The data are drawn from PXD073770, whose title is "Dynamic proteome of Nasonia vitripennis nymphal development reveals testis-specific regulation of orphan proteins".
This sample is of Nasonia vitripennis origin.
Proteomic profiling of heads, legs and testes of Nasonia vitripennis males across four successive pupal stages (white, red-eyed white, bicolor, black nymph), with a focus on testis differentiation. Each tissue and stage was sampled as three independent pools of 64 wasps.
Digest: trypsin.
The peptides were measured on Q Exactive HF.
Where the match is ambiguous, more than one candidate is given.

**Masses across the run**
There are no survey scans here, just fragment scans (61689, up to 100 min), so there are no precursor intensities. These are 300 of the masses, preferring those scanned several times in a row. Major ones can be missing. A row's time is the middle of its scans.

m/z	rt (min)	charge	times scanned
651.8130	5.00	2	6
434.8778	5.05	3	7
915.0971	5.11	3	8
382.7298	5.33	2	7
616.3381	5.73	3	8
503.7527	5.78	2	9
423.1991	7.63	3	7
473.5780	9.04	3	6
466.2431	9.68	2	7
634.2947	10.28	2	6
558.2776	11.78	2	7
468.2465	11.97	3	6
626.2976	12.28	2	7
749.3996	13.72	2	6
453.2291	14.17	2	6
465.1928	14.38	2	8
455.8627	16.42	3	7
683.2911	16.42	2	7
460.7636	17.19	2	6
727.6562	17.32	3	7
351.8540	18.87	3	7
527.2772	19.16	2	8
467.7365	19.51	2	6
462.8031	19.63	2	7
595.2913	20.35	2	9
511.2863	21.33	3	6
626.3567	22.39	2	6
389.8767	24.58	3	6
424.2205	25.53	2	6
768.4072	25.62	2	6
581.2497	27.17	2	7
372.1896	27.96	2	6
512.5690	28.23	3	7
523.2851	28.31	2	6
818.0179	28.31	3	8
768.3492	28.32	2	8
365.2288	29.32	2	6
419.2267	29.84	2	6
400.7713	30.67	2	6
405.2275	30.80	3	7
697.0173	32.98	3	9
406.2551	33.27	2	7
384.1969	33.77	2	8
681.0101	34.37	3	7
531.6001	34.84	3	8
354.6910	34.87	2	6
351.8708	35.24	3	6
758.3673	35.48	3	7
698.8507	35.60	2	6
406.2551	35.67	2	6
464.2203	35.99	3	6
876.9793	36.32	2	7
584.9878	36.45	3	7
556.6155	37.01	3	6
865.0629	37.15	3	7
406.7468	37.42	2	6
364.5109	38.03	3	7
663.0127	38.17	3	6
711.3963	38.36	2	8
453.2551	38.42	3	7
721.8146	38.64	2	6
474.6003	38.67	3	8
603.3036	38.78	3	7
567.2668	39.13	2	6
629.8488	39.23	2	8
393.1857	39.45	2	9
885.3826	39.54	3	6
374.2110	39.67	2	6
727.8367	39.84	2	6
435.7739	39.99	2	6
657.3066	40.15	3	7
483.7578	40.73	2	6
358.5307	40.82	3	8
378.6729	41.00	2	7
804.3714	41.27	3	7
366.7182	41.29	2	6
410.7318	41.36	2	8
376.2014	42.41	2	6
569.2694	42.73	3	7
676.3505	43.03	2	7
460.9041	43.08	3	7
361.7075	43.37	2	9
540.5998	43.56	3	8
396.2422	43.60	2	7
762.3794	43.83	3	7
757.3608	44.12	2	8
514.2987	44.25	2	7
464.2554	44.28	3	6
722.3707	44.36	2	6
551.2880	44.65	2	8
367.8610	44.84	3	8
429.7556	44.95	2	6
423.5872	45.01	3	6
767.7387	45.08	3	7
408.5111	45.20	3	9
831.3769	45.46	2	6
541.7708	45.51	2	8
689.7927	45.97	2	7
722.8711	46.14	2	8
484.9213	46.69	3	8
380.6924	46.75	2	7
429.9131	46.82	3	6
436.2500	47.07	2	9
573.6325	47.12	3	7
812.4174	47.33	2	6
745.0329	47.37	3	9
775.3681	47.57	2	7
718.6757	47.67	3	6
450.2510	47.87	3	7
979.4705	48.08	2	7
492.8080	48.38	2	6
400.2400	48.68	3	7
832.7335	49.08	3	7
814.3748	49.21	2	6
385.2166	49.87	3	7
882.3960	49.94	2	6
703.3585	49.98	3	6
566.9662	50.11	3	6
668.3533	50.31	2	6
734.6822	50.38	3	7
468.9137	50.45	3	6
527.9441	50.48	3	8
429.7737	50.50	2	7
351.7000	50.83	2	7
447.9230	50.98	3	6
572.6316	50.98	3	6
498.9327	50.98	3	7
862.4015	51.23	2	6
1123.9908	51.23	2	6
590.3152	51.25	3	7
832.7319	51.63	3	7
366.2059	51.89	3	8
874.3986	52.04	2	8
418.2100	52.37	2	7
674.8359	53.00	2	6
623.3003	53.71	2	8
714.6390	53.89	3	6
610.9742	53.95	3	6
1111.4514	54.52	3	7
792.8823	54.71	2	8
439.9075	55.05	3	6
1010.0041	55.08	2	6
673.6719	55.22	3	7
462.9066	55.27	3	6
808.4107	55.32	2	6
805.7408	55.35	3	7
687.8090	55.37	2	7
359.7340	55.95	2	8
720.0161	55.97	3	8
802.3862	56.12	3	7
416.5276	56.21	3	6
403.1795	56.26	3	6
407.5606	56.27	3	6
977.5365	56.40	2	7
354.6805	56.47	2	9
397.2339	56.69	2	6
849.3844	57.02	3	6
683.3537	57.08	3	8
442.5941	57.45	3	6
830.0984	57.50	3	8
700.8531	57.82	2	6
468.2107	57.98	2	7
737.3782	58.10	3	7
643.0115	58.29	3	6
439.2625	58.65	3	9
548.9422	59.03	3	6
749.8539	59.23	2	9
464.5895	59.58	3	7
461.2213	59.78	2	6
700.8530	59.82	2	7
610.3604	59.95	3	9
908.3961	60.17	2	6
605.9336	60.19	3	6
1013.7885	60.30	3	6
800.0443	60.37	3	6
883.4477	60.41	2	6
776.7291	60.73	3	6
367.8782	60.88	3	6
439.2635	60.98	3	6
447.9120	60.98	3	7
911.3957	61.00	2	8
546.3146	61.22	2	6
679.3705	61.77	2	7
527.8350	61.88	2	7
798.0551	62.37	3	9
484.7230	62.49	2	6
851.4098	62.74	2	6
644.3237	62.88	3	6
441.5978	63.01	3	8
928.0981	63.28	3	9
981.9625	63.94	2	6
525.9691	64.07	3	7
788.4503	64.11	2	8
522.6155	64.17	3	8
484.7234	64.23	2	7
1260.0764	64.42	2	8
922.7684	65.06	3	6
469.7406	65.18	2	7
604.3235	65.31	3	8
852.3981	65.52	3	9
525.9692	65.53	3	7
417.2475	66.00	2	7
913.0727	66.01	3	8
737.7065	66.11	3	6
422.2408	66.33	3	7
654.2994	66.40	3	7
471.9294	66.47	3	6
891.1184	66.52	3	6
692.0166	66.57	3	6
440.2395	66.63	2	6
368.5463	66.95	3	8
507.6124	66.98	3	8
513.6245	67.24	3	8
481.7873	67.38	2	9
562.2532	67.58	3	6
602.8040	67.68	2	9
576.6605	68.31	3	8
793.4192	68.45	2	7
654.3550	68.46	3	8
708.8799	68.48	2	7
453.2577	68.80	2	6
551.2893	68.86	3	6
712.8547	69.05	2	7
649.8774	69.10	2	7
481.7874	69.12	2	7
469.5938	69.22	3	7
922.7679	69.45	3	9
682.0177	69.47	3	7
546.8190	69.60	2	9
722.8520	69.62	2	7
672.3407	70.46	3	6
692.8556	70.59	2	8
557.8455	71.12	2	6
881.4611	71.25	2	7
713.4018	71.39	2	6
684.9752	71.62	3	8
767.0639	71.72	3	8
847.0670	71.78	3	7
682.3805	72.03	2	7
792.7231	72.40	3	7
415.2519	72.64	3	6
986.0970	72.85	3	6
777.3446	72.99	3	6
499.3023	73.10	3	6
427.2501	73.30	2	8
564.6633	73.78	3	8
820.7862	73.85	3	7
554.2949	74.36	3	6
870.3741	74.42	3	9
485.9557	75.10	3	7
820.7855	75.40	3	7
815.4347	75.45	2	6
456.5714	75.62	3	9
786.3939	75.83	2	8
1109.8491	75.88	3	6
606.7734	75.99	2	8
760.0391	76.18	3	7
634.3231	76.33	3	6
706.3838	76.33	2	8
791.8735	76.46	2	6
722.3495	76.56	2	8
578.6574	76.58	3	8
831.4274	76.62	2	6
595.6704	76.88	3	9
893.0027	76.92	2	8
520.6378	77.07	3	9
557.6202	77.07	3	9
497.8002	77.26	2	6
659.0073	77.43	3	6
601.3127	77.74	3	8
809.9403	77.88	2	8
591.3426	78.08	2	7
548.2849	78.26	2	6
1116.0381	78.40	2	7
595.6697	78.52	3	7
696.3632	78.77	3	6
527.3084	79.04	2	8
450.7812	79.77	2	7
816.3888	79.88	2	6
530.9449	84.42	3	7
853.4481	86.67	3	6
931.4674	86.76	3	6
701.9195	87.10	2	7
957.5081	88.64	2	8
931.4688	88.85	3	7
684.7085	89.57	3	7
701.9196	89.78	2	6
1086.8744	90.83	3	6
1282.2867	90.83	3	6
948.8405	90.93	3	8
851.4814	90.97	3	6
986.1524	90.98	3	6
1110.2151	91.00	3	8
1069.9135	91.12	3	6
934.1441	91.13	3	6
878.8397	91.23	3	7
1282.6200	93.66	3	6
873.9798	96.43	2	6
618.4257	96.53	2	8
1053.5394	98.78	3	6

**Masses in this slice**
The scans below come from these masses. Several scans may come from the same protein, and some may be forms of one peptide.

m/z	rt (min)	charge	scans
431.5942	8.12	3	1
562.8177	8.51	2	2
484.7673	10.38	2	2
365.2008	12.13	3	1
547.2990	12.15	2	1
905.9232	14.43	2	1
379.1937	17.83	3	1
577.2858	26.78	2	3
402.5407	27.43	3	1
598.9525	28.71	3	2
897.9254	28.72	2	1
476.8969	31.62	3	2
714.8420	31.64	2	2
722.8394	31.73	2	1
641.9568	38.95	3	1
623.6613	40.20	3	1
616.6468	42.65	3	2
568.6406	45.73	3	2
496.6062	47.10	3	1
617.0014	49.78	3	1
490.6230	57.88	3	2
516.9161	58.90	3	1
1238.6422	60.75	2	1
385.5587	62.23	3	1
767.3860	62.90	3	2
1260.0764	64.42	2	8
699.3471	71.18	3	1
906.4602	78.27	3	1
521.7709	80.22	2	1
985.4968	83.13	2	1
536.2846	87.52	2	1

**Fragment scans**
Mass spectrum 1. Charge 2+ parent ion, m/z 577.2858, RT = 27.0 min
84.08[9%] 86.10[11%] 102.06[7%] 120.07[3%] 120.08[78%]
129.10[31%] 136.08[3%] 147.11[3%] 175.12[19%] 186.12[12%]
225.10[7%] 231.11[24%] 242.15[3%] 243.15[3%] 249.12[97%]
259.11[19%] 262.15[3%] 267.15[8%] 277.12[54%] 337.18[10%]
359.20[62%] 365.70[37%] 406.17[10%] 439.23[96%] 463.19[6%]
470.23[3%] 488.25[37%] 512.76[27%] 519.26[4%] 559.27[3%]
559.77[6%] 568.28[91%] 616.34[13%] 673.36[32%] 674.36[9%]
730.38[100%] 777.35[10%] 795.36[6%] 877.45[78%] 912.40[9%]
Assignment: EFFGGKEPSR [99%]
From: Delta-aminolevulinic acid dehydratase (100120866, A0A7M7G5S9)
Explained peaks: 84.08 (imm(K-NH3)), 102.06 (a1+), 120.08 (imm(F)), 175.12 (y1+), 186.12 (int. GK), 243.15 (int. GGK), 249.12 (a2+), 259.11 (b2-H2O+), 262.15 (y2+), 277.12 (b2+), 337.18 (y6++), 359.20 (y3+), 365.70 (y7++), 406.17 (b3-H2O+), 439.23 (y8++), 463.19 (b4-H2O+), 470.23 (y4-H2O+), 488.25 (y4+), 512.76 (y9++), 568.28 (precursor-H2O++), 616.34 (y5+), 673.36 (y6+), 730.38 (y7+), 777.35 (b7-H2O+), 795.36 (b7+), 877.45 (y8+)

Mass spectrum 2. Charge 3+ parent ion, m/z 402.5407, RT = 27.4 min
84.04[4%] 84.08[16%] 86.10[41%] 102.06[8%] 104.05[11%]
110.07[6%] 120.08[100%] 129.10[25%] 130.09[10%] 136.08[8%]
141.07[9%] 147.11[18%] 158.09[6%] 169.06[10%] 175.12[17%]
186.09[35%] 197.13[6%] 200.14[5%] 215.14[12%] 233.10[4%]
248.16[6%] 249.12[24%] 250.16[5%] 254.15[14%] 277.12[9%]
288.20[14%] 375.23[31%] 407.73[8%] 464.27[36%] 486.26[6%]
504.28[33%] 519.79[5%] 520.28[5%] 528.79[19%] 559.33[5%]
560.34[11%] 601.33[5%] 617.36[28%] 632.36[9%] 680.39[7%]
Assignment: MEEAIDEKIK [60%]; or something else [40%]
From: Delta-aminolevulinic acid dehydratase (100120866, A0A7M7G5S9), if the peptide is right
Explained peaks: 84.04 (imm(E-H2O)), 84.08 (imm(K-NH3)), 86.10 (imm(L/I)), 102.06 (imm(E)), 104.05 (imm(M)), 129.10 (y1-H2O+), 130.09 (y1-NH3+), 147.11 (y1+), 233.10 (a2+), 250.16 (y4-H2O++), 528.79 (y9-H2O++), 632.36 (y5+)

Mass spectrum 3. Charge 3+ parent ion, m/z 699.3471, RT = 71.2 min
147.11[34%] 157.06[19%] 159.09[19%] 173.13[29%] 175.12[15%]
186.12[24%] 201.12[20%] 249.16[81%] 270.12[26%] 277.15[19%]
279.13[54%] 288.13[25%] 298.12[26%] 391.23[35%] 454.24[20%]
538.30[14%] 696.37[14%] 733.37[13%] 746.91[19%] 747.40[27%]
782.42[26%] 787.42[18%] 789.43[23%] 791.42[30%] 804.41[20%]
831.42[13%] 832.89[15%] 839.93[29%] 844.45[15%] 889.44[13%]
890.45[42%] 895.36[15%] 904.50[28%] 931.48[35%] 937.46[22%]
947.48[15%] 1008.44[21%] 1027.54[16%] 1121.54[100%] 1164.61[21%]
Assignment: EWTDATVQHDVKFFPFK selected as M+1 [99%]
From: Delta-aminolevulinic acid dehydratase (100120866, A0A7M7G5S9)
Explained peaks: 147.11 (y1+), 159.09 (imm(W)), 277.15 (y2-NH3+), 288.13 (a2+), 298.12 (b2-H2O+), 391.23 (y3+), 538.30 (y4+), 696.37 (y11++), 746.91 (y12++), 747.40 (y12++ M+1), 782.42 (y13++), 831.42 (y14-NH3++), 839.93 (y14++), 890.45 (y15++), 1027.54 (y8+), 1164.61 (y9+)

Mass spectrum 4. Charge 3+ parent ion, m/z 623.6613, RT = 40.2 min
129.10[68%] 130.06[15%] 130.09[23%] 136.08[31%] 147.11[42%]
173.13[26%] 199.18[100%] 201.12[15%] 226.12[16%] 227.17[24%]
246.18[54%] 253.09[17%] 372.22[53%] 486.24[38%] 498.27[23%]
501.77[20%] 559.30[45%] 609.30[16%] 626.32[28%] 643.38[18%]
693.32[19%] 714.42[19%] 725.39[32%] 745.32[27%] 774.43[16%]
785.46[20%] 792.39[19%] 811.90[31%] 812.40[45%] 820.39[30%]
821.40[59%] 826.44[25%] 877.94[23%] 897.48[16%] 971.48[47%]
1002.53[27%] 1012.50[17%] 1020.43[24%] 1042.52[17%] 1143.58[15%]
Assignment: LIGREWTDATVQHDVK selected as M+1 [99%]
From: Delta-aminolevulinic acid dehydratase (100120866, A0A7M7G5S9)
Explained peaks: 129.10 (y1-H2O+), 130.09 (y1-NH3+), 147.11 (y1+), 173.13 (int. TV-CO), 199.18 (a2+), 201.12 (int. TV), 227.17 (b2+), 246.18 (y2+), 253.09 (int. HD), 498.27 (y4+), 609.30 (y5-NH3+), 626.32 (y5+), 725.39 (y6+), 811.90 (b14++), 812.40 (y14-H2O++), 821.40 (y14++), 826.44 (y7+), 877.94 (y15++), 897.48 (y8+), 971.48 (b8+), 1012.50 (y9+), 1042.52 (b9+), 1143.58 (b10+)

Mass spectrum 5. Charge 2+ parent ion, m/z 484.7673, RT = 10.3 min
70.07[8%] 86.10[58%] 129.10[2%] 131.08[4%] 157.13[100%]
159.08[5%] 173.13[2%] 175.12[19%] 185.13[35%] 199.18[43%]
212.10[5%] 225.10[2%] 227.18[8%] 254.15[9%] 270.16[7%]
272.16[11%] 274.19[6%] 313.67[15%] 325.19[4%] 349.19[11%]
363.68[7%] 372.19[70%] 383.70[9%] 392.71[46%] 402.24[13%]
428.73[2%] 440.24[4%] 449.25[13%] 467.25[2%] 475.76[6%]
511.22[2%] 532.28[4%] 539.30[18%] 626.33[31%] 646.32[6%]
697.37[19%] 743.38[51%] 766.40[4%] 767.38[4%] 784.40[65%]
Assignment: ALSASHQVR [99%]
From: Delta-aminolevulinic acid dehydratase (100120866, A0A7M7G5S9)
Explained peaks: 86.10 (imm(L/I)), 131.08 (int. SA-CO), 157.13 (a2+), 159.08 (int. SA), 175.12 (y1+), 185.13 (b2+), 225.10 (int. SH), 254.15 (b3-H2O+), 270.16 (y4++), 272.16 (b3+), 274.19 (y2+), 313.67 (y5++), 325.19 (b4-H2O+), 349.19 (y6++), 383.70 (y7-H2O++), 392.71 (y7++), 402.24 (y3+), 440.24 (y8-H2O++), 449.25 (y8++), 475.76 (precursor-H2O++), 539.30 (y4+), 626.33 (y5+), 697.37 (y6+), 766.40 (y7-H2O+), 767.38 (y7-NH3+), 784.40 (y7+)

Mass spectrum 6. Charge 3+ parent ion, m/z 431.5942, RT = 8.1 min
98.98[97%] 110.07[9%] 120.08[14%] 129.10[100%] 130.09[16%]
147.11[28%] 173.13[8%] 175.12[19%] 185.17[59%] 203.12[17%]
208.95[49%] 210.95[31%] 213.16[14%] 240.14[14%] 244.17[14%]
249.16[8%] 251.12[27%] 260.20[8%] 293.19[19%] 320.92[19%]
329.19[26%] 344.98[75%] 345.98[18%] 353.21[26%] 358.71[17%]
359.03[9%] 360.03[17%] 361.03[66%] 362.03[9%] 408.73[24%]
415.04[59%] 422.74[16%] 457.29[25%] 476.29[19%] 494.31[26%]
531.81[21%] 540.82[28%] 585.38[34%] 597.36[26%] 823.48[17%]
Assignment: VIEKNSKPHIK [99%]
From: Delta-aminolevulinic acid dehydratase (100120866, A0A7M7G5S9)
Explained peaks: 110.07 (imm(H)), 129.10 (y1-H2O+), 130.09 (y1-NH3+), 147.11 (y1+), 185.17 (a2+), 213.16 (b2+), 260.20 (y2+), 476.29 (y8++), 494.31 (y4+), 531.81 (y9-H2O++), 540.82 (y9++), 597.36 (y10++), 823.48 (y7+)

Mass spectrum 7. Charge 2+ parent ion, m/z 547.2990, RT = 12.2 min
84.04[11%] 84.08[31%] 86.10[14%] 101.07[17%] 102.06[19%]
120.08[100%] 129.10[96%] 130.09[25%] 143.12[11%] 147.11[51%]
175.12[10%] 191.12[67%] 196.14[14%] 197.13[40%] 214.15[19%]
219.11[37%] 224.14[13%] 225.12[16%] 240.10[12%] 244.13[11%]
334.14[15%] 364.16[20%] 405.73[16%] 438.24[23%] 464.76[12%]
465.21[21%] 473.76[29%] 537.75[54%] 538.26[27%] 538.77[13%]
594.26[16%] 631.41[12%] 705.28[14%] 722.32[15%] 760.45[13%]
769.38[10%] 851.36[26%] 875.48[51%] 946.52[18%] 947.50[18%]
Assignment: FADEDKKLK [99%]
From: Delta-aminolevulinic acid dehydratase (100120866, A0A7M7G5S9)
Explained peaks: 84.04 (imm(E-H2O)), 84.08 (imm(K-NH3)), 86.10 (imm(L/I)), 102.06 (imm(E)), 120.08 (imm(F)), 129.10 (y1-H2O+), 130.09 (y1-NH3+), 147.11 (y1+), 191.12 (a2+), 219.11 (b2+), 244.13 (int. DK), 334.14 (b3+), 438.24 (y7++), 464.76 (y8-H2O++), 473.76 (y8++), 631.41 (y5+), 760.45 (y6+), 875.48 (y7+), 946.52 (y8+)

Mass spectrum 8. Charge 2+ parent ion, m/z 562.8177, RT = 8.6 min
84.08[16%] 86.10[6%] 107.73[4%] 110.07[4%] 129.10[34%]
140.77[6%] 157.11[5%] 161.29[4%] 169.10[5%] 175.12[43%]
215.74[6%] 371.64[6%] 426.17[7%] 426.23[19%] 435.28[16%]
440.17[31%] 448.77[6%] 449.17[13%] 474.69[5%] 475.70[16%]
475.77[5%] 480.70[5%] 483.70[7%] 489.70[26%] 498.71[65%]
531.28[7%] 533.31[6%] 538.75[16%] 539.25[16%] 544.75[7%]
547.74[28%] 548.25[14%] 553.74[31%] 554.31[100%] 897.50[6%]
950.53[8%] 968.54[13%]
Assignment: RALSASHQVR [90%]
From: Delta-aminolevulinic acid dehydratase (100120866, A0A7M7G5S9)
Explained peaks: 86.10 (imm(L/I)), 110.07 (imm(H)), 157.11 (y1-H2O+), 175.12 (y1+), 426.23 (b8++), 475.77 (b9++), 554.31 (precursor-NH3++), 897.50 (y8+), 950.53 (b9+), 968.54 (y9+)

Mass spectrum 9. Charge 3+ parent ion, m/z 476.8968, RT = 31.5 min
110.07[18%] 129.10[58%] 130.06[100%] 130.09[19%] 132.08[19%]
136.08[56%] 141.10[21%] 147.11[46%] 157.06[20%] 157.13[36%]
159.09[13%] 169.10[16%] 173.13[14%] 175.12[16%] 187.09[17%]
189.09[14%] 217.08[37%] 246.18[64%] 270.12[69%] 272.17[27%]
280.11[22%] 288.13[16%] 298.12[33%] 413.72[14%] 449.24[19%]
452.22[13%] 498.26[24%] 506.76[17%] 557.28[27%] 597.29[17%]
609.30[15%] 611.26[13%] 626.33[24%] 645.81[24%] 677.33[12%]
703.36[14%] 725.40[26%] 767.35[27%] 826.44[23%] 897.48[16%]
Assignment: EWTDATVQHDVK [99%]
From: Delta-aminolevulinic acid dehydratase (100120866, A0A7M7G5S9)
Explained peaks: 110.07 (imm(H)), 129.10 (y1-H2O+), 130.09 (y1-NH3+), 147.11 (y1+), 159.09 (imm(W)), 246.18 (y2+), 288.13 (a2+), 298.12 (b2-H2O+), 413.72 (y7++), 449.24 (y8++), 498.26 (y4+), 506.76 (y9++), 557.28 (y10++), 609.30 (y5-NH3+), 626.33 (y5+), 725.40 (y6+), 826.44 (y7+), 897.48 (y8+)

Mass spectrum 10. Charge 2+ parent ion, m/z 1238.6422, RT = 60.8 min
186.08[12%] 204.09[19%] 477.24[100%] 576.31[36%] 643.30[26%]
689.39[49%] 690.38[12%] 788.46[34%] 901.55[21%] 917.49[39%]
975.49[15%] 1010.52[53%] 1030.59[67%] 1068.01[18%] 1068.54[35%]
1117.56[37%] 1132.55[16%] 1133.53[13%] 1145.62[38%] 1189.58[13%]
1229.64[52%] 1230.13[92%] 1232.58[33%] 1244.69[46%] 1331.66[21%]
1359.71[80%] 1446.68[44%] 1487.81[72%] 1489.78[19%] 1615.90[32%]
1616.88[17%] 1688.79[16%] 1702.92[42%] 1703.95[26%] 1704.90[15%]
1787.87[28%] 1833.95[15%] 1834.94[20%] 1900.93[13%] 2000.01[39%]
Assignment: VLEDADMSKKDVDEIVLVGGSTR [90%]
From: Delta-aminolevulinic acid dehydratase (100120866, A0A7M7G5S9)
Explained peaks: 477.24 (y5+), 576.31 (y6+), 643.30 (b6+), 689.39 (y7+), 788.46 (y8+), 901.55 (y9+), 917.49 (y17++), 1010.52 (y19++), 1030.59 (y10+), 1117.56 (b10+), 1132.55 (y21++), 1145.62 (y11+), 1229.64 (precursor-H2O++), 1230.13 (precursor-NH3++), 1232.58 (b11+), 1244.69 (y12+), 1331.66 (b12+), 1359.71 (y13+), 1446.68 (b13+), 1487.81 (y14+), 1615.90 (y15+), 1688.79 (b15+), 1702.92 (y16+), 1787.87 (b16+), 1833.95 (y17+), 1834.94 (y17+ M+1), 1900.93 (b17+), 2000.01 (b18+)

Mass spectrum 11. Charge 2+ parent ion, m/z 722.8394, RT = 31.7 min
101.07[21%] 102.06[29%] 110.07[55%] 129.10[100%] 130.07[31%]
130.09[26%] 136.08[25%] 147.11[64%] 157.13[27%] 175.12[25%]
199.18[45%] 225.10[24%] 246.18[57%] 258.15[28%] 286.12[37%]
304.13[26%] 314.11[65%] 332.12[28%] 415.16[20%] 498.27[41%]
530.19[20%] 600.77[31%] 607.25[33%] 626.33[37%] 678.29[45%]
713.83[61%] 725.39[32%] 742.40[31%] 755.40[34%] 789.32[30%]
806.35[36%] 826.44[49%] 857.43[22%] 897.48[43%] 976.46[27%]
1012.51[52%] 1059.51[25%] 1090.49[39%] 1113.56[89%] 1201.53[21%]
Against scan 9, this peptide measures about 16.00 Da heavier. Recurring here: that scan's y1+, y2+, y4+, y5+, y6+, y7+ and y8+.
Assignment: EW[Oxidation]TDATVQHDVK [75%]; or something else [25%]
From: Delta-aminolevulinic acid dehydratase (100120866, A0A7M7G5S9), if the peptide is right
Explained peaks: 101.07 (imm(Q)), 102.06 (a1+), 110.07 (imm(H)), 129.10 (y1-H2O+), 130.09 (y1-NH3+), 147.11 (y1+), 246.18 (y2+), 304.13 (a2+), 314.11 (b2-H2O+), 332.12 (b2+), 415.16 (b3-H2O+), 498.27 (y4+), 530.19 (b4-H2O+), 626.33 (y5+), 713.83 (precursor-H2O++), 725.39 (y6+), 826.44 (y7+), 897.48 (y8+), 1012.51 (y9+), 1113.56 (y10+)

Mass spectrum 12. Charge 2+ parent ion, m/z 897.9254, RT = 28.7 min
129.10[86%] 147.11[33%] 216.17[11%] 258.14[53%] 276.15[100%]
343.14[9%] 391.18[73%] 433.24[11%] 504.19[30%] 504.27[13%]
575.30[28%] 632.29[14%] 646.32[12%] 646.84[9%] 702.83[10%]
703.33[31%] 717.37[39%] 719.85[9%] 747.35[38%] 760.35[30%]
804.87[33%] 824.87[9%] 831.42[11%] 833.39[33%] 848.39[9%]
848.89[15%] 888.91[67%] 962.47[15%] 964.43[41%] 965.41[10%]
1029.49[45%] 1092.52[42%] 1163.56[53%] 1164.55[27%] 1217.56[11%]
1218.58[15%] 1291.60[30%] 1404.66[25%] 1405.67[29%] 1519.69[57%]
Assignment: VSDSDKAKMEEAIDEK [99%]
From: Delta-aminolevulinic acid dehydratase (100120866, A0A7M7G5S9)
Explained peaks: 129.10 (y1-H2O+), 147.11 (y1+), 258.14 (y2-H2O+), 276.15 (y2+), 391.18 (y3+), 504.19 (b5+), 504.27 (y4+), 575.30 (y5+), 632.29 (b6+), 646.32 (y11++), 702.83 (b13++), 703.33 (b7+), 747.35 (y13++), 760.35 (b14++), 804.87 (y14++), 824.87 (b15++), 831.42 (b8+), 833.39 (y7+), 848.39 (y15++), 848.89 (y15++ M+1), 888.91 (precursor-H2O++), 962.47 (b9+), 964.43 (y8+), 1092.52 (y9+), 1163.56 (y10+), 1291.60 (b12+), 1404.66 (b13+), 1405.67 (b13+ M+1), 1519.69 (b14+)

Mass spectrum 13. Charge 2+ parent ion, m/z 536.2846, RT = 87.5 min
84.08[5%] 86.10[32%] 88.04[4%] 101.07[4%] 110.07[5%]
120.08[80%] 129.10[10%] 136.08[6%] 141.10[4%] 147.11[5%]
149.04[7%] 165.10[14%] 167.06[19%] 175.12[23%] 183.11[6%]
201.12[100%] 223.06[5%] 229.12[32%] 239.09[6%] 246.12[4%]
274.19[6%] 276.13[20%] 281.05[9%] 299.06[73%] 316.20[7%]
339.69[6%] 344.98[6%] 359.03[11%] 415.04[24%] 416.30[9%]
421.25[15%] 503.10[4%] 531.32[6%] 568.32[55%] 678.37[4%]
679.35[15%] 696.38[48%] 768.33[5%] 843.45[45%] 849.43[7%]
Assignment: DLFQFFVR [99%]
From: 5'-nucleotidase domain-containing protein 1 (A0A7M7H2G7)
Explained peaks: 86.10 (imm(L/I)), 88.04 (a1+), 101.07 (imm(Q)), 120.08 (imm(F)), 175.12 (y1+), 201.12 (a2+), 229.12 (b2+), 274.19 (y2+), 276.13 (int. FQ), 421.25 (y3+), 568.32 (y4+), 679.35 (y5-NH3+), 696.38 (y5+), 843.45 (y6+)

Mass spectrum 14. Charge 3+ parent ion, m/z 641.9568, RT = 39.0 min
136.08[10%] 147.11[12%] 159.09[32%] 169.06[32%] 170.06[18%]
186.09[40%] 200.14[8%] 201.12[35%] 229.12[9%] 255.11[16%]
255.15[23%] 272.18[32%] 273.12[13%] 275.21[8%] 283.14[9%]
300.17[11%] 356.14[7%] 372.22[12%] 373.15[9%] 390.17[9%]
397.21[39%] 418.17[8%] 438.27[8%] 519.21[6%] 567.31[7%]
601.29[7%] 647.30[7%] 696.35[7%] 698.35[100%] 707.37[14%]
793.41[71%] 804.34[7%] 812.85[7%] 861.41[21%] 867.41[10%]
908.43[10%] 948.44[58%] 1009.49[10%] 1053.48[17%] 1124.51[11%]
Assignment: WLEENQDTDPEEYKK [99%]
From: Delta-aminolevulinic acid dehydratase (100120866, A0A7M7G5S9)
Explained peaks: 136.08 (imm(Y)), 147.11 (y1+), 159.09 (imm(W)), 272.18 (a2+), 275.21 (y2+), 300.17 (b2+), 356.14 (int. PEE), 397.21 (y6++), 438.27 (y3+), 519.21 (int. PEEY), 567.31 (y4+), 647.30 (int. PEEYK), 696.35 (y5+), 793.41 (y6+), 804.34 (y13-NH3++), 812.85 (y13++), 908.43 (y7+), 1009.49 (y8+), 1124.51 (y9+)

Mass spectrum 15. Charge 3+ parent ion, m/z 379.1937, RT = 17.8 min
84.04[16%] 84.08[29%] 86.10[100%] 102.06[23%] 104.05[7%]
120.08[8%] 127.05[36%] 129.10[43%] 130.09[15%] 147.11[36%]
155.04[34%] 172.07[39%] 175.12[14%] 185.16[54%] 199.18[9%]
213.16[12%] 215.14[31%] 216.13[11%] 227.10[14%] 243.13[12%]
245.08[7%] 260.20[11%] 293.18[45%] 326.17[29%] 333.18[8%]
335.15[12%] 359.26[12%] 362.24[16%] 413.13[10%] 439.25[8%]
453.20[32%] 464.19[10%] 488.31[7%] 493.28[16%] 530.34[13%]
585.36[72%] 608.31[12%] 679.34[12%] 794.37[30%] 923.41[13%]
Assignment: VLEDADMSKK [99%]
From: Delta-aminolevulinic acid dehydratase (100120866, A0A7M7G5S9)
Explained peaks: 84.04 (imm(E-H2O)), 84.08 (imm(K-NH3)), 86.10 (imm(L/I)), 102.06 (imm(E)), 104.05 (imm(M)), 129.10 (y1-H2O+), 130.09 (y1-NH3+), 147.11 (y1+), 185.16 (a2+), 213.16 (b2+), 362.24 (y3+), 453.20 (y8-H2O++), 493.28 (y4+), 608.31 (y5+), 679.34 (y6+), 794.37 (y7+), 923.41 (y8+)

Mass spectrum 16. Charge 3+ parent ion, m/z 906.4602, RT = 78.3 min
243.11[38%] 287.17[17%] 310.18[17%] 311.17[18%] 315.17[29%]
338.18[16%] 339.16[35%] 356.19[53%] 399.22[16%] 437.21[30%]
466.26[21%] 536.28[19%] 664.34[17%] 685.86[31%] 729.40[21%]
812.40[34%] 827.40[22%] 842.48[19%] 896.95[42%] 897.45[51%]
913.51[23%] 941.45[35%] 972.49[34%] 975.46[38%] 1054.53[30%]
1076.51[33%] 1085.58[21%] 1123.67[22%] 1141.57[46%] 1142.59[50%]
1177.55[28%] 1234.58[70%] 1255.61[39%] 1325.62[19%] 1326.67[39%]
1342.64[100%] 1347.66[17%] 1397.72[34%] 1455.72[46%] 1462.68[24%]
Assignment: KDKDDIGTVIGIDLGTTYSC[Carbamidomethyl]VGVYK [99%]
From: Delta-aminolevulinic acid dehydratase (100120866, A0A7M7G5S9)
Explained peaks: 310.18 (y2+), 399.22 (int. IGID), 437.21 (b8++), 466.26 (y4+), 685.86 (b13++), 812.40 (y7+), 972.49 (b9+), 975.46 (y8+), 1076.51 (y9+), 1085.58 (b10+), 1177.55 (y10+), 1234.58 (y11+), 1347.66 (y12+), 1462.68 (y13+)

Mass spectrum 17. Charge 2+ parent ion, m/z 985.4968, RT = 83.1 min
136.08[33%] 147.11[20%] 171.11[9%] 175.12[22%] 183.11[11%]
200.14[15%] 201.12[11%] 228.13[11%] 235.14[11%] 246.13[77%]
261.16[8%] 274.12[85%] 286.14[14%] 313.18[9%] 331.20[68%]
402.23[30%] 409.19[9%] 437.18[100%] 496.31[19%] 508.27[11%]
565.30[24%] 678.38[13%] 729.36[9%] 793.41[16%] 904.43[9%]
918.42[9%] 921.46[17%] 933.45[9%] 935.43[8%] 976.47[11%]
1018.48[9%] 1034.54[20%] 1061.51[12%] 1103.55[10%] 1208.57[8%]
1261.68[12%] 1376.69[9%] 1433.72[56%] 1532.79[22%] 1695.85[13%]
Assignment: C[Carbamidomethyl]LYVGDNLLQDIYAPSK selected as M+1 [99%]
From: 5'-nucleotidase domain-containing protein 1 (A0A7M7H2G7)
Explained peaks: 136.08 (imm(Y)), 147.11 (y1+), 200.14 (int. NL-CO), 228.13 (int. NL), 246.13 (a2+), 274.12 (b2+), 313.18 (y3-H2O+), 331.20 (y3+), 402.23 (y4+), 409.19 (a3+), 437.18 (b3+), 565.30 (y5+), 678.38 (y6+), 793.41 (y7+), 904.43 (y8-NH3+), 921.46 (y8+), 935.43 (b8+), 976.47 (precursor-NH3++), 1034.54 (y9+), 1261.68 (y11+), 1376.69 (y12+), 1433.72 (y13+), 1532.79 (y14+), 1695.85 (y15+)

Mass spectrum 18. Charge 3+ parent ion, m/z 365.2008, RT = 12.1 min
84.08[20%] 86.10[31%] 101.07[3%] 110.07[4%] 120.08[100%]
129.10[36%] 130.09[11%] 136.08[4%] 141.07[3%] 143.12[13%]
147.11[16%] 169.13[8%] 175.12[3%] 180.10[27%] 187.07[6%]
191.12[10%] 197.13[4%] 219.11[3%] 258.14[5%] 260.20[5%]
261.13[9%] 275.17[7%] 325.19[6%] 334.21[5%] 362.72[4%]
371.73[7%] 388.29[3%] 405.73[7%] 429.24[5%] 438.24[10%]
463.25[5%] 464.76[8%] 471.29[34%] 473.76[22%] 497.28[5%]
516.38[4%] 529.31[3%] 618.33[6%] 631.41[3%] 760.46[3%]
Same neutral mass as scan 7, in a different charge state and at about the same time. Shared peaks include scan 7's b2+, y1+, y5+, y6+, y7++ and y8++.
Assignment: FADEDKKLK [99%]
From: Delta-aminolevulinic acid dehydratase (100120866, A0A7M7G5S9)
Explained peaks: 84.08 (imm(K-NH3)), 86.10 (imm(L/I)), 120.08 (imm(F)), 129.10 (y1-H2O+), 130.09 (y1-NH3+), 147.11 (y1+), 187.07 (int. AD), 191.12 (a2+), 219.11 (b2+), 260.20 (y2+), 371.73 (y6-H2O++), 388.29 (y3+), 429.24 (y7-H2O++), 438.24 (y7++), 464.76 (y8-H2O++), 473.76 (y8++), 516.38 (y4+), 631.41 (y5+), 760.46 (y6+)

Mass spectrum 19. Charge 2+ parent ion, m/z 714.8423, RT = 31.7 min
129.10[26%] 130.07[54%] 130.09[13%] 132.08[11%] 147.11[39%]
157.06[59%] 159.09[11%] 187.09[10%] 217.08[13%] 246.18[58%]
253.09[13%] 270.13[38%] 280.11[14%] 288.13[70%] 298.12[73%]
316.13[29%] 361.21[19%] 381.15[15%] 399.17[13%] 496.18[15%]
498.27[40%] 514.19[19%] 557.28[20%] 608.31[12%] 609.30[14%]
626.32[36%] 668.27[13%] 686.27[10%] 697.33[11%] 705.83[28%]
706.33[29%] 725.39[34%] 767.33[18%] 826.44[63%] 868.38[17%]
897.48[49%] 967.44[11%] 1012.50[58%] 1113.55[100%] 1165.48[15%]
The same neutral mass as scan 9, at another charge and at about the same time. Recurring here: that scan's y1+, y2+, y4+, y5+, y6+, y7+, y8+ and y10++.
Assignment: EWTDATVQHDVK [99%]
From: Delta-aminolevulinic acid dehydratase (100120866, A0A7M7G5S9)
Explained peaks: 129.10 (y1-H2O+), 130.09 (y1-NH3+), 147.11 (y1+), 159.09 (imm(W)), 217.08 (int. TD), 246.18 (y2+), 253.09 (int. HD), 288.13 (a2+), 298.12 (b2-H2O+), 316.13 (b2+), 361.21 (y3+), 381.15 (int. QHD), 399.17 (b3-H2O+), 498.27 (y4+), 514.19 (b4-H2O+), 557.28 (y10++), 608.31 (y5-H2O+), 609.30 (y5-NH3+), 626.32 (y5+), 686.27 (b6-H2O+), 705.83 (precursor-H2O++), 706.33 (precursor-H2O++ M+1), 725.39 (y6+), 826.44 (y7+), 897.48 (y8+), 1012.50 (y9+), 1113.55 (y10+), 1165.48 (b10-H2O+)

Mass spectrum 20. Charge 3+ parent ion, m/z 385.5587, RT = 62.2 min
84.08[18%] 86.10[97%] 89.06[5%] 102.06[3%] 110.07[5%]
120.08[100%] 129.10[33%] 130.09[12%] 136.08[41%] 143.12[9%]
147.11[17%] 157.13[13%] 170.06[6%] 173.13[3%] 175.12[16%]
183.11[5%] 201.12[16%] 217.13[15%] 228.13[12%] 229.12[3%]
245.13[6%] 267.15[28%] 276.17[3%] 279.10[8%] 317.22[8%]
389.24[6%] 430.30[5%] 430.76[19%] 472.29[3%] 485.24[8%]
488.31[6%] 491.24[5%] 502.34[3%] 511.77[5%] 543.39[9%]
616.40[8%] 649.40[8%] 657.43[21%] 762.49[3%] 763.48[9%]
Assignment: FFPFKVIEK [99%]
From: Delta-aminolevulinic acid dehydratase (100120866, A0A7M7G5S9)
Explained peaks: 84.08 (imm(K-NH3)), 86.10 (imm(L/I)), 102.06 (imm(E)), 120.08 (imm(F)), 129.10 (y1-H2O+), 130.09 (y1-NH3+), 147.11 (y1+), 217.13 (int. FP-CO), 245.13 (int. FP), 267.15 (a2+), 276.17 (int. FK), 389.24 (y3+), 430.76 (y7++), 472.29 (int. PFKV), 488.31 (y4+), 616.40 (y5+), 763.48 (y6+)
Apparently also in the isolation window: INILGLK, charge 2, m/z 385.76; its peaks: 228.13 (b2+), 317.22 (y3+), 430.30 (y4+), 543.39 (y5+), 657.43 (y6+)

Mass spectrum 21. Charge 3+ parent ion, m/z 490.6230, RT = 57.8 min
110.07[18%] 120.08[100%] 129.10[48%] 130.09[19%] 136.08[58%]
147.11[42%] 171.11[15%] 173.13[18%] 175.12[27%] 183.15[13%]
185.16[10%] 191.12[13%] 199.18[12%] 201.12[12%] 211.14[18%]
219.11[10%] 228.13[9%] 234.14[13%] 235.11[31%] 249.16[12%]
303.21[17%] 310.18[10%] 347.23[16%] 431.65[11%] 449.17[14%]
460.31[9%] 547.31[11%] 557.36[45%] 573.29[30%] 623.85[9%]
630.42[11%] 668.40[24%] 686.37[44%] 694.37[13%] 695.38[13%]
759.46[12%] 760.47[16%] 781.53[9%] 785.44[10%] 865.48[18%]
Assignment: KELSDIVQPIISK [99%]
From: Delta-aminolevulinic acid dehydratase (100120866, A0A7M7G5S9)
Explained peaks: 129.10 (y1-H2O+), 130.09 (y1-NH3+), 147.11 (y1+), 234.14 (y2+), 347.23 (y3+), 460.31 (y4+), 557.36 (y5+), 573.29 (b5+), 668.40 (y6-NH3+), 686.37 (b6+), 785.44 (b7+)

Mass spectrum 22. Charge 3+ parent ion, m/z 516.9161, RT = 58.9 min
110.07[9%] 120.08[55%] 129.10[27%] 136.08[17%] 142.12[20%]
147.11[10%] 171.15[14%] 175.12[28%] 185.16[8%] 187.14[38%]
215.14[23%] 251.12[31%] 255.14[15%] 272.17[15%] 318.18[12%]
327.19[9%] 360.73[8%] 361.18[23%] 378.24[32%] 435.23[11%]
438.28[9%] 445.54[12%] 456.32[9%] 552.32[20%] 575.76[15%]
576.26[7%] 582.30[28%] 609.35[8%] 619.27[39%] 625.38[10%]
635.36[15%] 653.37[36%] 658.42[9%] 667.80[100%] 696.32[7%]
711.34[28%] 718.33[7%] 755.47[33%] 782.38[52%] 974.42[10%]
Assignment: ITPSYVAFTADGER + a sodium ion in place of a proton (+21.982 Da) (site open) [40%]; or something else [60%]
From: Delta-aminolevulinic acid dehydratase (100120866, A0A7M7G5S9), if the peptide is right
Explained peaks: 120.08 (imm(F)), 136.08 (imm(Y)), 175.12 (y1+), 187.14 (a2+), 215.14 (b2+), 361.18 (y3+), 445.54 (y12+++), 575.76 (y10++), 619.27 (y11++), 667.80 (y12++), 718.33 (y13++)

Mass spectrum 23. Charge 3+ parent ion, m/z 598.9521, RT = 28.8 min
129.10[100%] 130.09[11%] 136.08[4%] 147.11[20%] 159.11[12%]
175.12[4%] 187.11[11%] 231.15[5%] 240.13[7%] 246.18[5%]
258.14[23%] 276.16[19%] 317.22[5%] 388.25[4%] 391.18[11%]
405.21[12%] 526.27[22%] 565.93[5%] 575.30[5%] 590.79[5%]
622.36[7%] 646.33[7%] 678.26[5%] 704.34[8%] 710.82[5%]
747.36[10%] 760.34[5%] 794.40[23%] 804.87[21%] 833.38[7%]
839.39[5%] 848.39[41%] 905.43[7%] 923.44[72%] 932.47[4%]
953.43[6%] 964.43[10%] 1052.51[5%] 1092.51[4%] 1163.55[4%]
The same neutral mass as scan 12, in a different charge state and at about the same time. Shared peaks include that scan's y7+, y8+, y9+, y10+, y11++, y13++, y14++ and y15++.
Assignment: VSDSDKAKMEEAIDEK [99%]
From: Delta-aminolevulinic acid dehydratase (100120866, A0A7M7G5S9)
Explained peaks: 129.10 (y1-H2O+), 130.09 (y1-NH3+), 147.11 (y1+), 159.11 (a2+), 187.11 (b2+), 258.14 (y2-H2O+), 276.16 (y2+), 391.18 (y3+), 565.93 (y15+++), 575.30 (y5+), 646.33 (y11++), 704.34 (y6+), 747.36 (y13++), 760.34 (b14++), 804.87 (y14++), 833.38 (y7+), 839.39 (y15-H2O++), 848.39 (y15++), 964.43 (y8+), 1092.51 (y9+), 1163.55 (y10+)
Apparently also in the isolation window: FKEGDYAAAVK, charge 2, m/z 599.81; its peaks: 246.18 (y2+), 317.22 (y3+), 388.25 (y4+), 405.21 (b3+), 622.36 (y6+), 794.40 (y8+), 923.44 (y9+), 953.43 (b9+), 1052.51 (b10+)

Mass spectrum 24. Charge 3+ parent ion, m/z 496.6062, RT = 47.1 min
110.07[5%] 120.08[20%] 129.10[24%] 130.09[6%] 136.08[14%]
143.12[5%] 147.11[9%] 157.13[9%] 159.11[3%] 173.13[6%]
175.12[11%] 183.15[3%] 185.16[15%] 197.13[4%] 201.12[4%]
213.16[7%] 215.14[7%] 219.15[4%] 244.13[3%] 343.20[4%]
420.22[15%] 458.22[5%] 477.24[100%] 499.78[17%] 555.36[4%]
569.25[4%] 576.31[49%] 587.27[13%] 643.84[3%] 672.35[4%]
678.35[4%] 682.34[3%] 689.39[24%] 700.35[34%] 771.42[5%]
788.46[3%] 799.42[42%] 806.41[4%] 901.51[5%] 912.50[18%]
Compared with scan 10, this peptide measures about 988.47 Da lighter. The peaks in common include that scan's y5+, y6+, y7+ and y8+.
Assignment: KDVDEIVLVGGSTR [99%]
From: Delta-aminolevulinic acid dehydratase (100120866, A0A7M7G5S9)
Explained peaks: 175.12 (y1+), 185.16 (int. IV-CO), 213.16 (int. IV), 244.13 (b2+), 343.20 (b3+), 420.22 (y4+), 458.22 (b4+), 477.24 (y5+), 569.25 (b5-H2O+), 576.31 (y6+), 587.27 (b5+), 682.34 (b6-H2O+), 689.39 (y7+), 700.35 (b6+), 771.42 (a7+), 788.46 (y8+), 799.42 (b7+), 912.50 (b8+)

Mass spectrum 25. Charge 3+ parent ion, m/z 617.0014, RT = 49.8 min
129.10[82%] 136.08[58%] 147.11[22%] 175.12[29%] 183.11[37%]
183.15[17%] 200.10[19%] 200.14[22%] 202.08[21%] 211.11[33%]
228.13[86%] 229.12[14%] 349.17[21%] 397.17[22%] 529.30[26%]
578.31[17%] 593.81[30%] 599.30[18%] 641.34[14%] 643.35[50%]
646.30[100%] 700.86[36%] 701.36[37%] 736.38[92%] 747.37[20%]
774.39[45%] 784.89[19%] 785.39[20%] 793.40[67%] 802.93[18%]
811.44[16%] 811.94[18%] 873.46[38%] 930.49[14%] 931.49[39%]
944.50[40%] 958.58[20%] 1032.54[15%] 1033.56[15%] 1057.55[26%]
Assignment: VQQLVKEFFGGKEPSR [60%]; or something else [40%]
From: Delta-aminolevulinic acid dehydratase (100120866, A0A7M7G5S9), if the peptide is right
Explained peaks: 175.12 (y1+), 200.14 (a2+), 211.11 (b2-NH3+), 228.13 (b2+), 641.34 (y11++), 802.93 (y14-NH3++), 811.44 (y14++), 811.94 (y14++ M+1)

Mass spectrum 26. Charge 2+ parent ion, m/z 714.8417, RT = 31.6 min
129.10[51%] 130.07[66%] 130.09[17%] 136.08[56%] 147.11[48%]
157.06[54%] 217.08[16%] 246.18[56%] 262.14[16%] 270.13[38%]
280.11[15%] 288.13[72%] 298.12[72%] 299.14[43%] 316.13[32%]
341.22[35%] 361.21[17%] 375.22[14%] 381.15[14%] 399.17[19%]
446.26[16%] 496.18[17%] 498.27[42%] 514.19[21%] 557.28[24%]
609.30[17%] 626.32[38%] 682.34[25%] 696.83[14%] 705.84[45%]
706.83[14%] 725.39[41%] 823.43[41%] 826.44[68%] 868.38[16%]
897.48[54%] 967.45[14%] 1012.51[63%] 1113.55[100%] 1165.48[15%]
Same neutral mass as scan 9, at another charge and at about the same time. The peaks in common include scan 9's y1+, y2+, y4+, y5+, y6+, y7+, y8+ and y10++.
Assignment: EWTDATVQHDVK [99%]
From: Delta-aminolevulinic acid dehydratase (100120866, A0A7M7G5S9)
Explained peaks: 129.10 (y1-H2O+), 130.09 (y1-NH3+), 147.11 (y1+), 217.08 (int. TD), 246.18 (y2+), 288.13 (a2+), 298.12 (b2-H2O+), 316.13 (b2+), 361.21 (y3+), 381.15 (int. QHD), 399.17 (b3-H2O+), 498.27 (y4+), 514.19 (b4-H2O+), 557.28 (y10++), 609.30 (y5-NH3+), 626.32 (y5+), 705.84 (precursor-H2O++), 725.39 (y6+), 826.44 (y7+), 897.48 (y8+), 1012.51 (y9+), 1113.55 (y10+), 1165.48 (b10-H2O+)

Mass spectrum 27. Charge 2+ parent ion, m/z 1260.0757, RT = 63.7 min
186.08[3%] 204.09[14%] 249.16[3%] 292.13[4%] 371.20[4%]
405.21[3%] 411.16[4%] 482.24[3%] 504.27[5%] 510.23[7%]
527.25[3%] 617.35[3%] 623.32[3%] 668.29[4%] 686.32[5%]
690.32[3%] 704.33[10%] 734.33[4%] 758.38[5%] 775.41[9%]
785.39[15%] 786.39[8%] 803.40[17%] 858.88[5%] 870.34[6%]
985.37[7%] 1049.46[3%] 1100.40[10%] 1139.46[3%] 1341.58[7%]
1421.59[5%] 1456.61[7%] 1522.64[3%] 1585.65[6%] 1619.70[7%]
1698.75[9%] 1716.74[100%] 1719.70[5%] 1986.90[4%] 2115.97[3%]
Assignment: LYQGAGGGVPPTGGEESDDDLKDEL [90%]
From: Delta-aminolevulinic acid dehydratase (100120866, A0A7M7G5S9)
Explained peaks: 249.16 (a2+), 292.13 (int. YQ), 405.21 (b3+), 504.27 (y4+), 617.35 (y5+), 686.32 (b8-H2O+), 704.33 (b8+), 775.41 (a9+), 785.39 (b9-H2O+), 786.39 (b9-NH3+), 803.40 (b9+), 858.88 (y16++), 1049.46 (y9+), 1421.59 (y13+), 1522.64 (y14+), 1619.70 (y15+), 1698.75 (y16-H2O+), 1716.74 (y16+), 1986.90 (y20+)

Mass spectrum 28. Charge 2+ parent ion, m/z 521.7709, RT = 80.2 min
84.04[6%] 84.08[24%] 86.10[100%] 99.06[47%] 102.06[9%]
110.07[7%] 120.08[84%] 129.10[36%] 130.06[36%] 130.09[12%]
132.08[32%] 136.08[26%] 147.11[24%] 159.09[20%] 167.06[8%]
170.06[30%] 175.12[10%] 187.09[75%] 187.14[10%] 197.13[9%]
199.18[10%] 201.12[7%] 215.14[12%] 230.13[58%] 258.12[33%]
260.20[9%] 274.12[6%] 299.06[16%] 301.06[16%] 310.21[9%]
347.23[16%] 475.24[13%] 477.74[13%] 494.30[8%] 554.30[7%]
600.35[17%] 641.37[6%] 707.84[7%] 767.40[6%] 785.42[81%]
Assignment: AWGSFFSLK [99%]
From: 5'-nucleotidase domain-containing protein 1 (A0A7M7H2G7)
Explained peaks: 84.08 (imm(K-NH3)), 86.10 (imm(L/I)), 120.08 (imm(F)), 129.10 (y1-H2O+), 130.09 (y1-NH3+), 147.11 (y1+), 159.09 (imm(W)), 201.12 (int. SL), 230.13 (a2+), 258.12 (b2+), 260.20 (y2+), 347.23 (y3+), 477.74 (y8-NH3++), 494.30 (y4+), 641.37 (y5+), 767.40 (y7-H2O+), 785.42 (y7+)

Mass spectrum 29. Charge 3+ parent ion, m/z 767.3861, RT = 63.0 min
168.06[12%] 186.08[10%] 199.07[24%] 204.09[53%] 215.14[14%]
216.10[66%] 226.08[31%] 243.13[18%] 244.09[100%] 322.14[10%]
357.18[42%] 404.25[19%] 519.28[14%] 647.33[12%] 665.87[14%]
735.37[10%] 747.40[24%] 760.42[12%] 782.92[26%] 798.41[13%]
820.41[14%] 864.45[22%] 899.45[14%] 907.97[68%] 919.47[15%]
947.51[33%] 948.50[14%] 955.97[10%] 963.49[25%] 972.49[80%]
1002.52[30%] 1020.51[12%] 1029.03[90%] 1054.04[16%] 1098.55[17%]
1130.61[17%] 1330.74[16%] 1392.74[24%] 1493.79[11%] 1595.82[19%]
Assignment: NELESYAYSLKNQLQDKEK [99%]
From: Delta-aminolevulinic acid dehydratase (100120866, A0A7M7G5S9)
Explained peaks: 215.14 (int. EL-CO), 216.10 (a2+), 226.08 (b2-H2O+), 243.13 (int. EL), 244.09 (b2+), 322.14 (int. SYA), 357.18 (b3+), 404.25 (y3+), 519.28 (y4+), 647.33 (y5+), 665.87 (y11++), 747.40 (y12++), 760.42 (y6+), 782.92 (y13++), 864.45 (y14++), 899.45 (y15-NH3++), 907.97 (y15++), 963.49 (y16-H2O++), 972.49 (y16++), 1002.52 (y8+), 1020.51 (y17-NH3++), 1029.03 (y17++), 1130.61 (y9+), 1330.74 (y11+), 1493.79 (y12+)

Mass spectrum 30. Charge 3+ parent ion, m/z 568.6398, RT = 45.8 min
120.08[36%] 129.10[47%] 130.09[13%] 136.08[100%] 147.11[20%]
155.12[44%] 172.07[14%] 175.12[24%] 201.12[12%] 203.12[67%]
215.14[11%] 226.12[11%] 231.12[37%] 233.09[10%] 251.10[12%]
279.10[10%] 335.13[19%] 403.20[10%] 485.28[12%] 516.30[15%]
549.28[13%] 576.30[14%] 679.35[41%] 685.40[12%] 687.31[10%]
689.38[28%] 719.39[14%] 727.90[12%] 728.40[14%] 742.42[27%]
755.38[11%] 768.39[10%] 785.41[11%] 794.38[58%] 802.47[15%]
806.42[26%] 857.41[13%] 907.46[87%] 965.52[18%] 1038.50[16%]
Assignment: QATKDAGIISGLQVM[Oxidation]R [90%]
From: Delta-aminolevulinic acid dehydratase (100120866, A0A7M7G5S9)
Explained peaks: 175.12 (y1+), 485.28 (y4-CH4SO+), 549.28 (y4+), 719.39 (y6+), 742.42 (y7-CH4SO+), 768.39 (b8-NH3+), 785.41 (b8+), 806.42 (y7+)
Apparently also in the isolation window: VMLDYQVNR, charge 2, m/z 569.29; its peaks: 231.12 (b2+), 679.35 (y5+), 794.38 (y6+), 907.46 (y7+), 1038.50 (y8+)

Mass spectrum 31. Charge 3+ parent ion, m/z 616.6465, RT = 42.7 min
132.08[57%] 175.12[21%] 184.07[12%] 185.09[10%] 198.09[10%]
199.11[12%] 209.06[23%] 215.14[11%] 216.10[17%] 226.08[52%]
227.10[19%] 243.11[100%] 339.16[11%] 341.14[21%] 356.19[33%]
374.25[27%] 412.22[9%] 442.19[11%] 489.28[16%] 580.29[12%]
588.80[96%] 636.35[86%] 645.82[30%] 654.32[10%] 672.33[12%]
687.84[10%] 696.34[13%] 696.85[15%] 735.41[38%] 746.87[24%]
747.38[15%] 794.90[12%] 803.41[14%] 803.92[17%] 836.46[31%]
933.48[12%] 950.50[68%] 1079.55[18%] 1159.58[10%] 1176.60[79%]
Assignment: NQLTTNPENTVFDAKR [99%]
From: Delta-aminolevulinic acid dehydratase (100120866, A0A7M7G5S9)
Explained peaks: 175.12 (y1+), 198.09 (int. TN-H2O), 199.11 (int. PE-CO), 215.14 (int. LT), 216.10 (int. TN), 226.08 (b2-NH3+), 227.10 (int. PE), 243.11 (b2+), 339.16 (b3-NH3+), 341.14 (int. NPE), 356.19 (b3+), 374.25 (y3+), 442.19 (int. TNPE), 489.28 (y4+), 580.29 (y10-NH3++), 588.80 (y10++), 636.35 (y5+), 645.82 (y11++), 654.32 (b6-H2O+), 672.33 (b6+), 687.84 (y12-NH3++), 696.34 (y12++), 696.85 (y12++ M+1), 735.41 (y6+), 746.87 (y13++), 794.90 (y14-NH3++), 803.41 (y14++), 836.46 (y7+), 933.48 (y8-NH3+), 950.50 (y8+), 1079.55 (y9+), 1159.58 (y10-NH3+), 1176.60 (y10+)

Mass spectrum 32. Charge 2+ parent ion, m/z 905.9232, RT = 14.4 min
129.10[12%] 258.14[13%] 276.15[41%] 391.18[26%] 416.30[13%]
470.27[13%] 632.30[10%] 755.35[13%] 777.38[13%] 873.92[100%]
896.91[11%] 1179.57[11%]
Compared with scan 12, the neutral mass is about 16.00 Da heavier. Recurring here: that scan's b6+, y2+ and y3+. Moved by the same mass, divided by the ion's charge: that scan's y10+ to 1179.57, y13++ to 755.35.
Assignment: VSDSDKAKM[Oxidation]EEAIDEK [90%]
From: Delta-aminolevulinic acid dehydratase (100120866, A0A7M7G5S9)
Explained peaks: 129.10 (y1-H2O+), 258.14 (y2-H2O+), 276.15 (y2+), 391.18 (y3+), 632.30 (b6+), 755.35 (y13++), 873.92 (precursor-CH4SO++), 896.91 (precursor-H2O++), 1179.57 (y10+)

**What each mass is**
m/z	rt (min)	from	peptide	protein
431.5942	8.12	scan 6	VIEKNSKPHIK	Delta-aminolevulinic acid dehydratase (A0A7M7G5S9)
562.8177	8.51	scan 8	RALSASHQVR	Delta-aminolevulinic acid dehydratase (A0A7M7G5S9)
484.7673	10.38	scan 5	ALSASHQVR	Delta-aminolevulinic acid dehydratase (A0A7M7G5S9)
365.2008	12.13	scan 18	FADEDKKLK	Delta-aminolevulinic acid dehydratase (A0A7M7G5S9)
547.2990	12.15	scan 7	FADEDKKLK	Delta-aminolevulinic acid dehydratase (A0A7M7G5S9)
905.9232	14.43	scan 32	VSDSDKAKM[Oxidation]EEAIDEK	Delta-aminolevulinic acid dehydratase (A0A7M7G5S9)
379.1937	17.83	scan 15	VLEDADMSKK	Delta-aminolevulinic acid dehydratase (A0A7M7G5S9)
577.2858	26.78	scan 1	EFFGGKEPSR	Delta-aminolevulinic acid dehydratase (A0A7M7G5S9)
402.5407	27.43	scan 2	MEEAIDEKIK (uncertain)	Delta-aminolevulinic acid dehydratase (A0A7M7G5S9), if the peptide is right
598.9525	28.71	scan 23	VSDSDKAKMEEAIDEK	Delta-aminolevulinic acid dehydratase (A0A7M7G5S9)
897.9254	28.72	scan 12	VSDSDKAKMEEAIDEK	Delta-aminolevulinic acid dehydratase (A0A7M7G5S9)
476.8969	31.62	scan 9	EWTDATVQHDVK	Delta-aminolevulinic acid dehydratase (A0A7M7G5S9)
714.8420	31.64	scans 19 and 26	EWTDATVQHDVK	Delta-aminolevulinic acid dehydratase (A0A7M7G5S9)
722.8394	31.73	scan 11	EW[Oxidation]TDATVQHDVK (uncertain)	Delta-aminolevulinic acid dehydratase (A0A7M7G5S9), if the peptide is right
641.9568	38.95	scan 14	WLEENQDTDPEEYKK	Delta-aminolevulinic acid dehydratase (A0A7M7G5S9)
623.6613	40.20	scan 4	LIGREWTDATVQHDVK selected as M+1	Delta-aminolevulinic acid dehydratase (A0A7M7G5S9)
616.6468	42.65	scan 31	NQLTTNPENTVFDAKR	Delta-aminolevulinic acid dehydratase (A0A7M7G5S9)
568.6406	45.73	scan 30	QATKDAGIISGLQVM[Oxidation]R	Delta-aminolevulinic acid dehydratase (A0A7M7G5S9)
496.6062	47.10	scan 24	KDVDEIVLVGGSTR	Delta-aminolevulinic acid dehydratase (A0A7M7G5S9)
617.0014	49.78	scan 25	VQQLVKEFFGGKEPSR (uncertain)	Delta-aminolevulinic acid dehydratase (A0A7M7G5S9), if the peptide is right
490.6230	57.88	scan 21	KELSDIVQPIISK	Delta-aminolevulinic acid dehydratase (A0A7M7G5S9)
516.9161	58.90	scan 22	ITPSYVAFTADGER with a sodium ion in place of a proton (+21.982 Da); the site is not settled (only a guess)	Delta-aminolevulinic acid dehydratase (A0A7M7G5S9), if the peptide is right
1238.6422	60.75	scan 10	VLEDADMSKKDVDEIVLVGGSTR	Delta-aminolevulinic acid dehydratase (A0A7M7G5S9)
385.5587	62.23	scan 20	FFPFKVIEK	Delta-aminolevulinic acid dehydratase (A0A7M7G5S9)
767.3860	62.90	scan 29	NELESYAYSLKNQLQDKEK	Delta-aminolevulinic acid dehydratase (A0A7M7G5S9)
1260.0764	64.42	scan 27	LYQGAGGGVPPTGGEESDDDLKDEL	Delta-aminolevulinic acid dehydratase (A0A7M7G5S9)
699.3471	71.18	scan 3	EWTDATVQHDVKFFPFK selected as M+1	Delta-aminolevulinic acid dehydratase (A0A7M7G5S9)
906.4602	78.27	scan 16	KDKDDIGTVIGIDLGTTYSC[Carbamidomethyl]VGVYK	Delta-aminolevulinic acid dehydratase (A0A7M7G5S9)
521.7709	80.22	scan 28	AWGSFFSLK	5'-nucleotidase domain-containing protein 1 (A0A7M7H2G7)
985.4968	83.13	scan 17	C[Carbamidomethyl]LYVGDNLLQDIYAPSK selected as M+1	5'-nucleotidase domain-containing protein 1 (A0A7M7H2G7)
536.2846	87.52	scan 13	DLFQFFVR	5'-nucleotidase domain-containing protein 1 (A0A7M7H2G7)

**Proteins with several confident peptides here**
- Scans 1, 3, 4, 5, 6, 7, 8, 9, 10, 12, 14, 15, 16, 18, 19, 20, 21, 23, 24, 26, 27, 29, 30, 31 and 32: 20 peptides of Delta-aminolevulinic acid dehydratase (100120866, A0A7M7G5S9). These scans cover residues 329-353, 389-436, 488-503, 603-612, 651-673, 683-692, 854-862, 869-887, 892-907, 910-924 and 927-964 of its 964 residues. Scans 2, 11, 22 and 25 may belong here too.
- Scans 13, 17 and 28: 3 peptides of 5'-nucleotidase domain-containing protein 1 (A0A7M7H2G7). These scans cover residues 357-364, 373-389 and 424-432 of its 495 residues.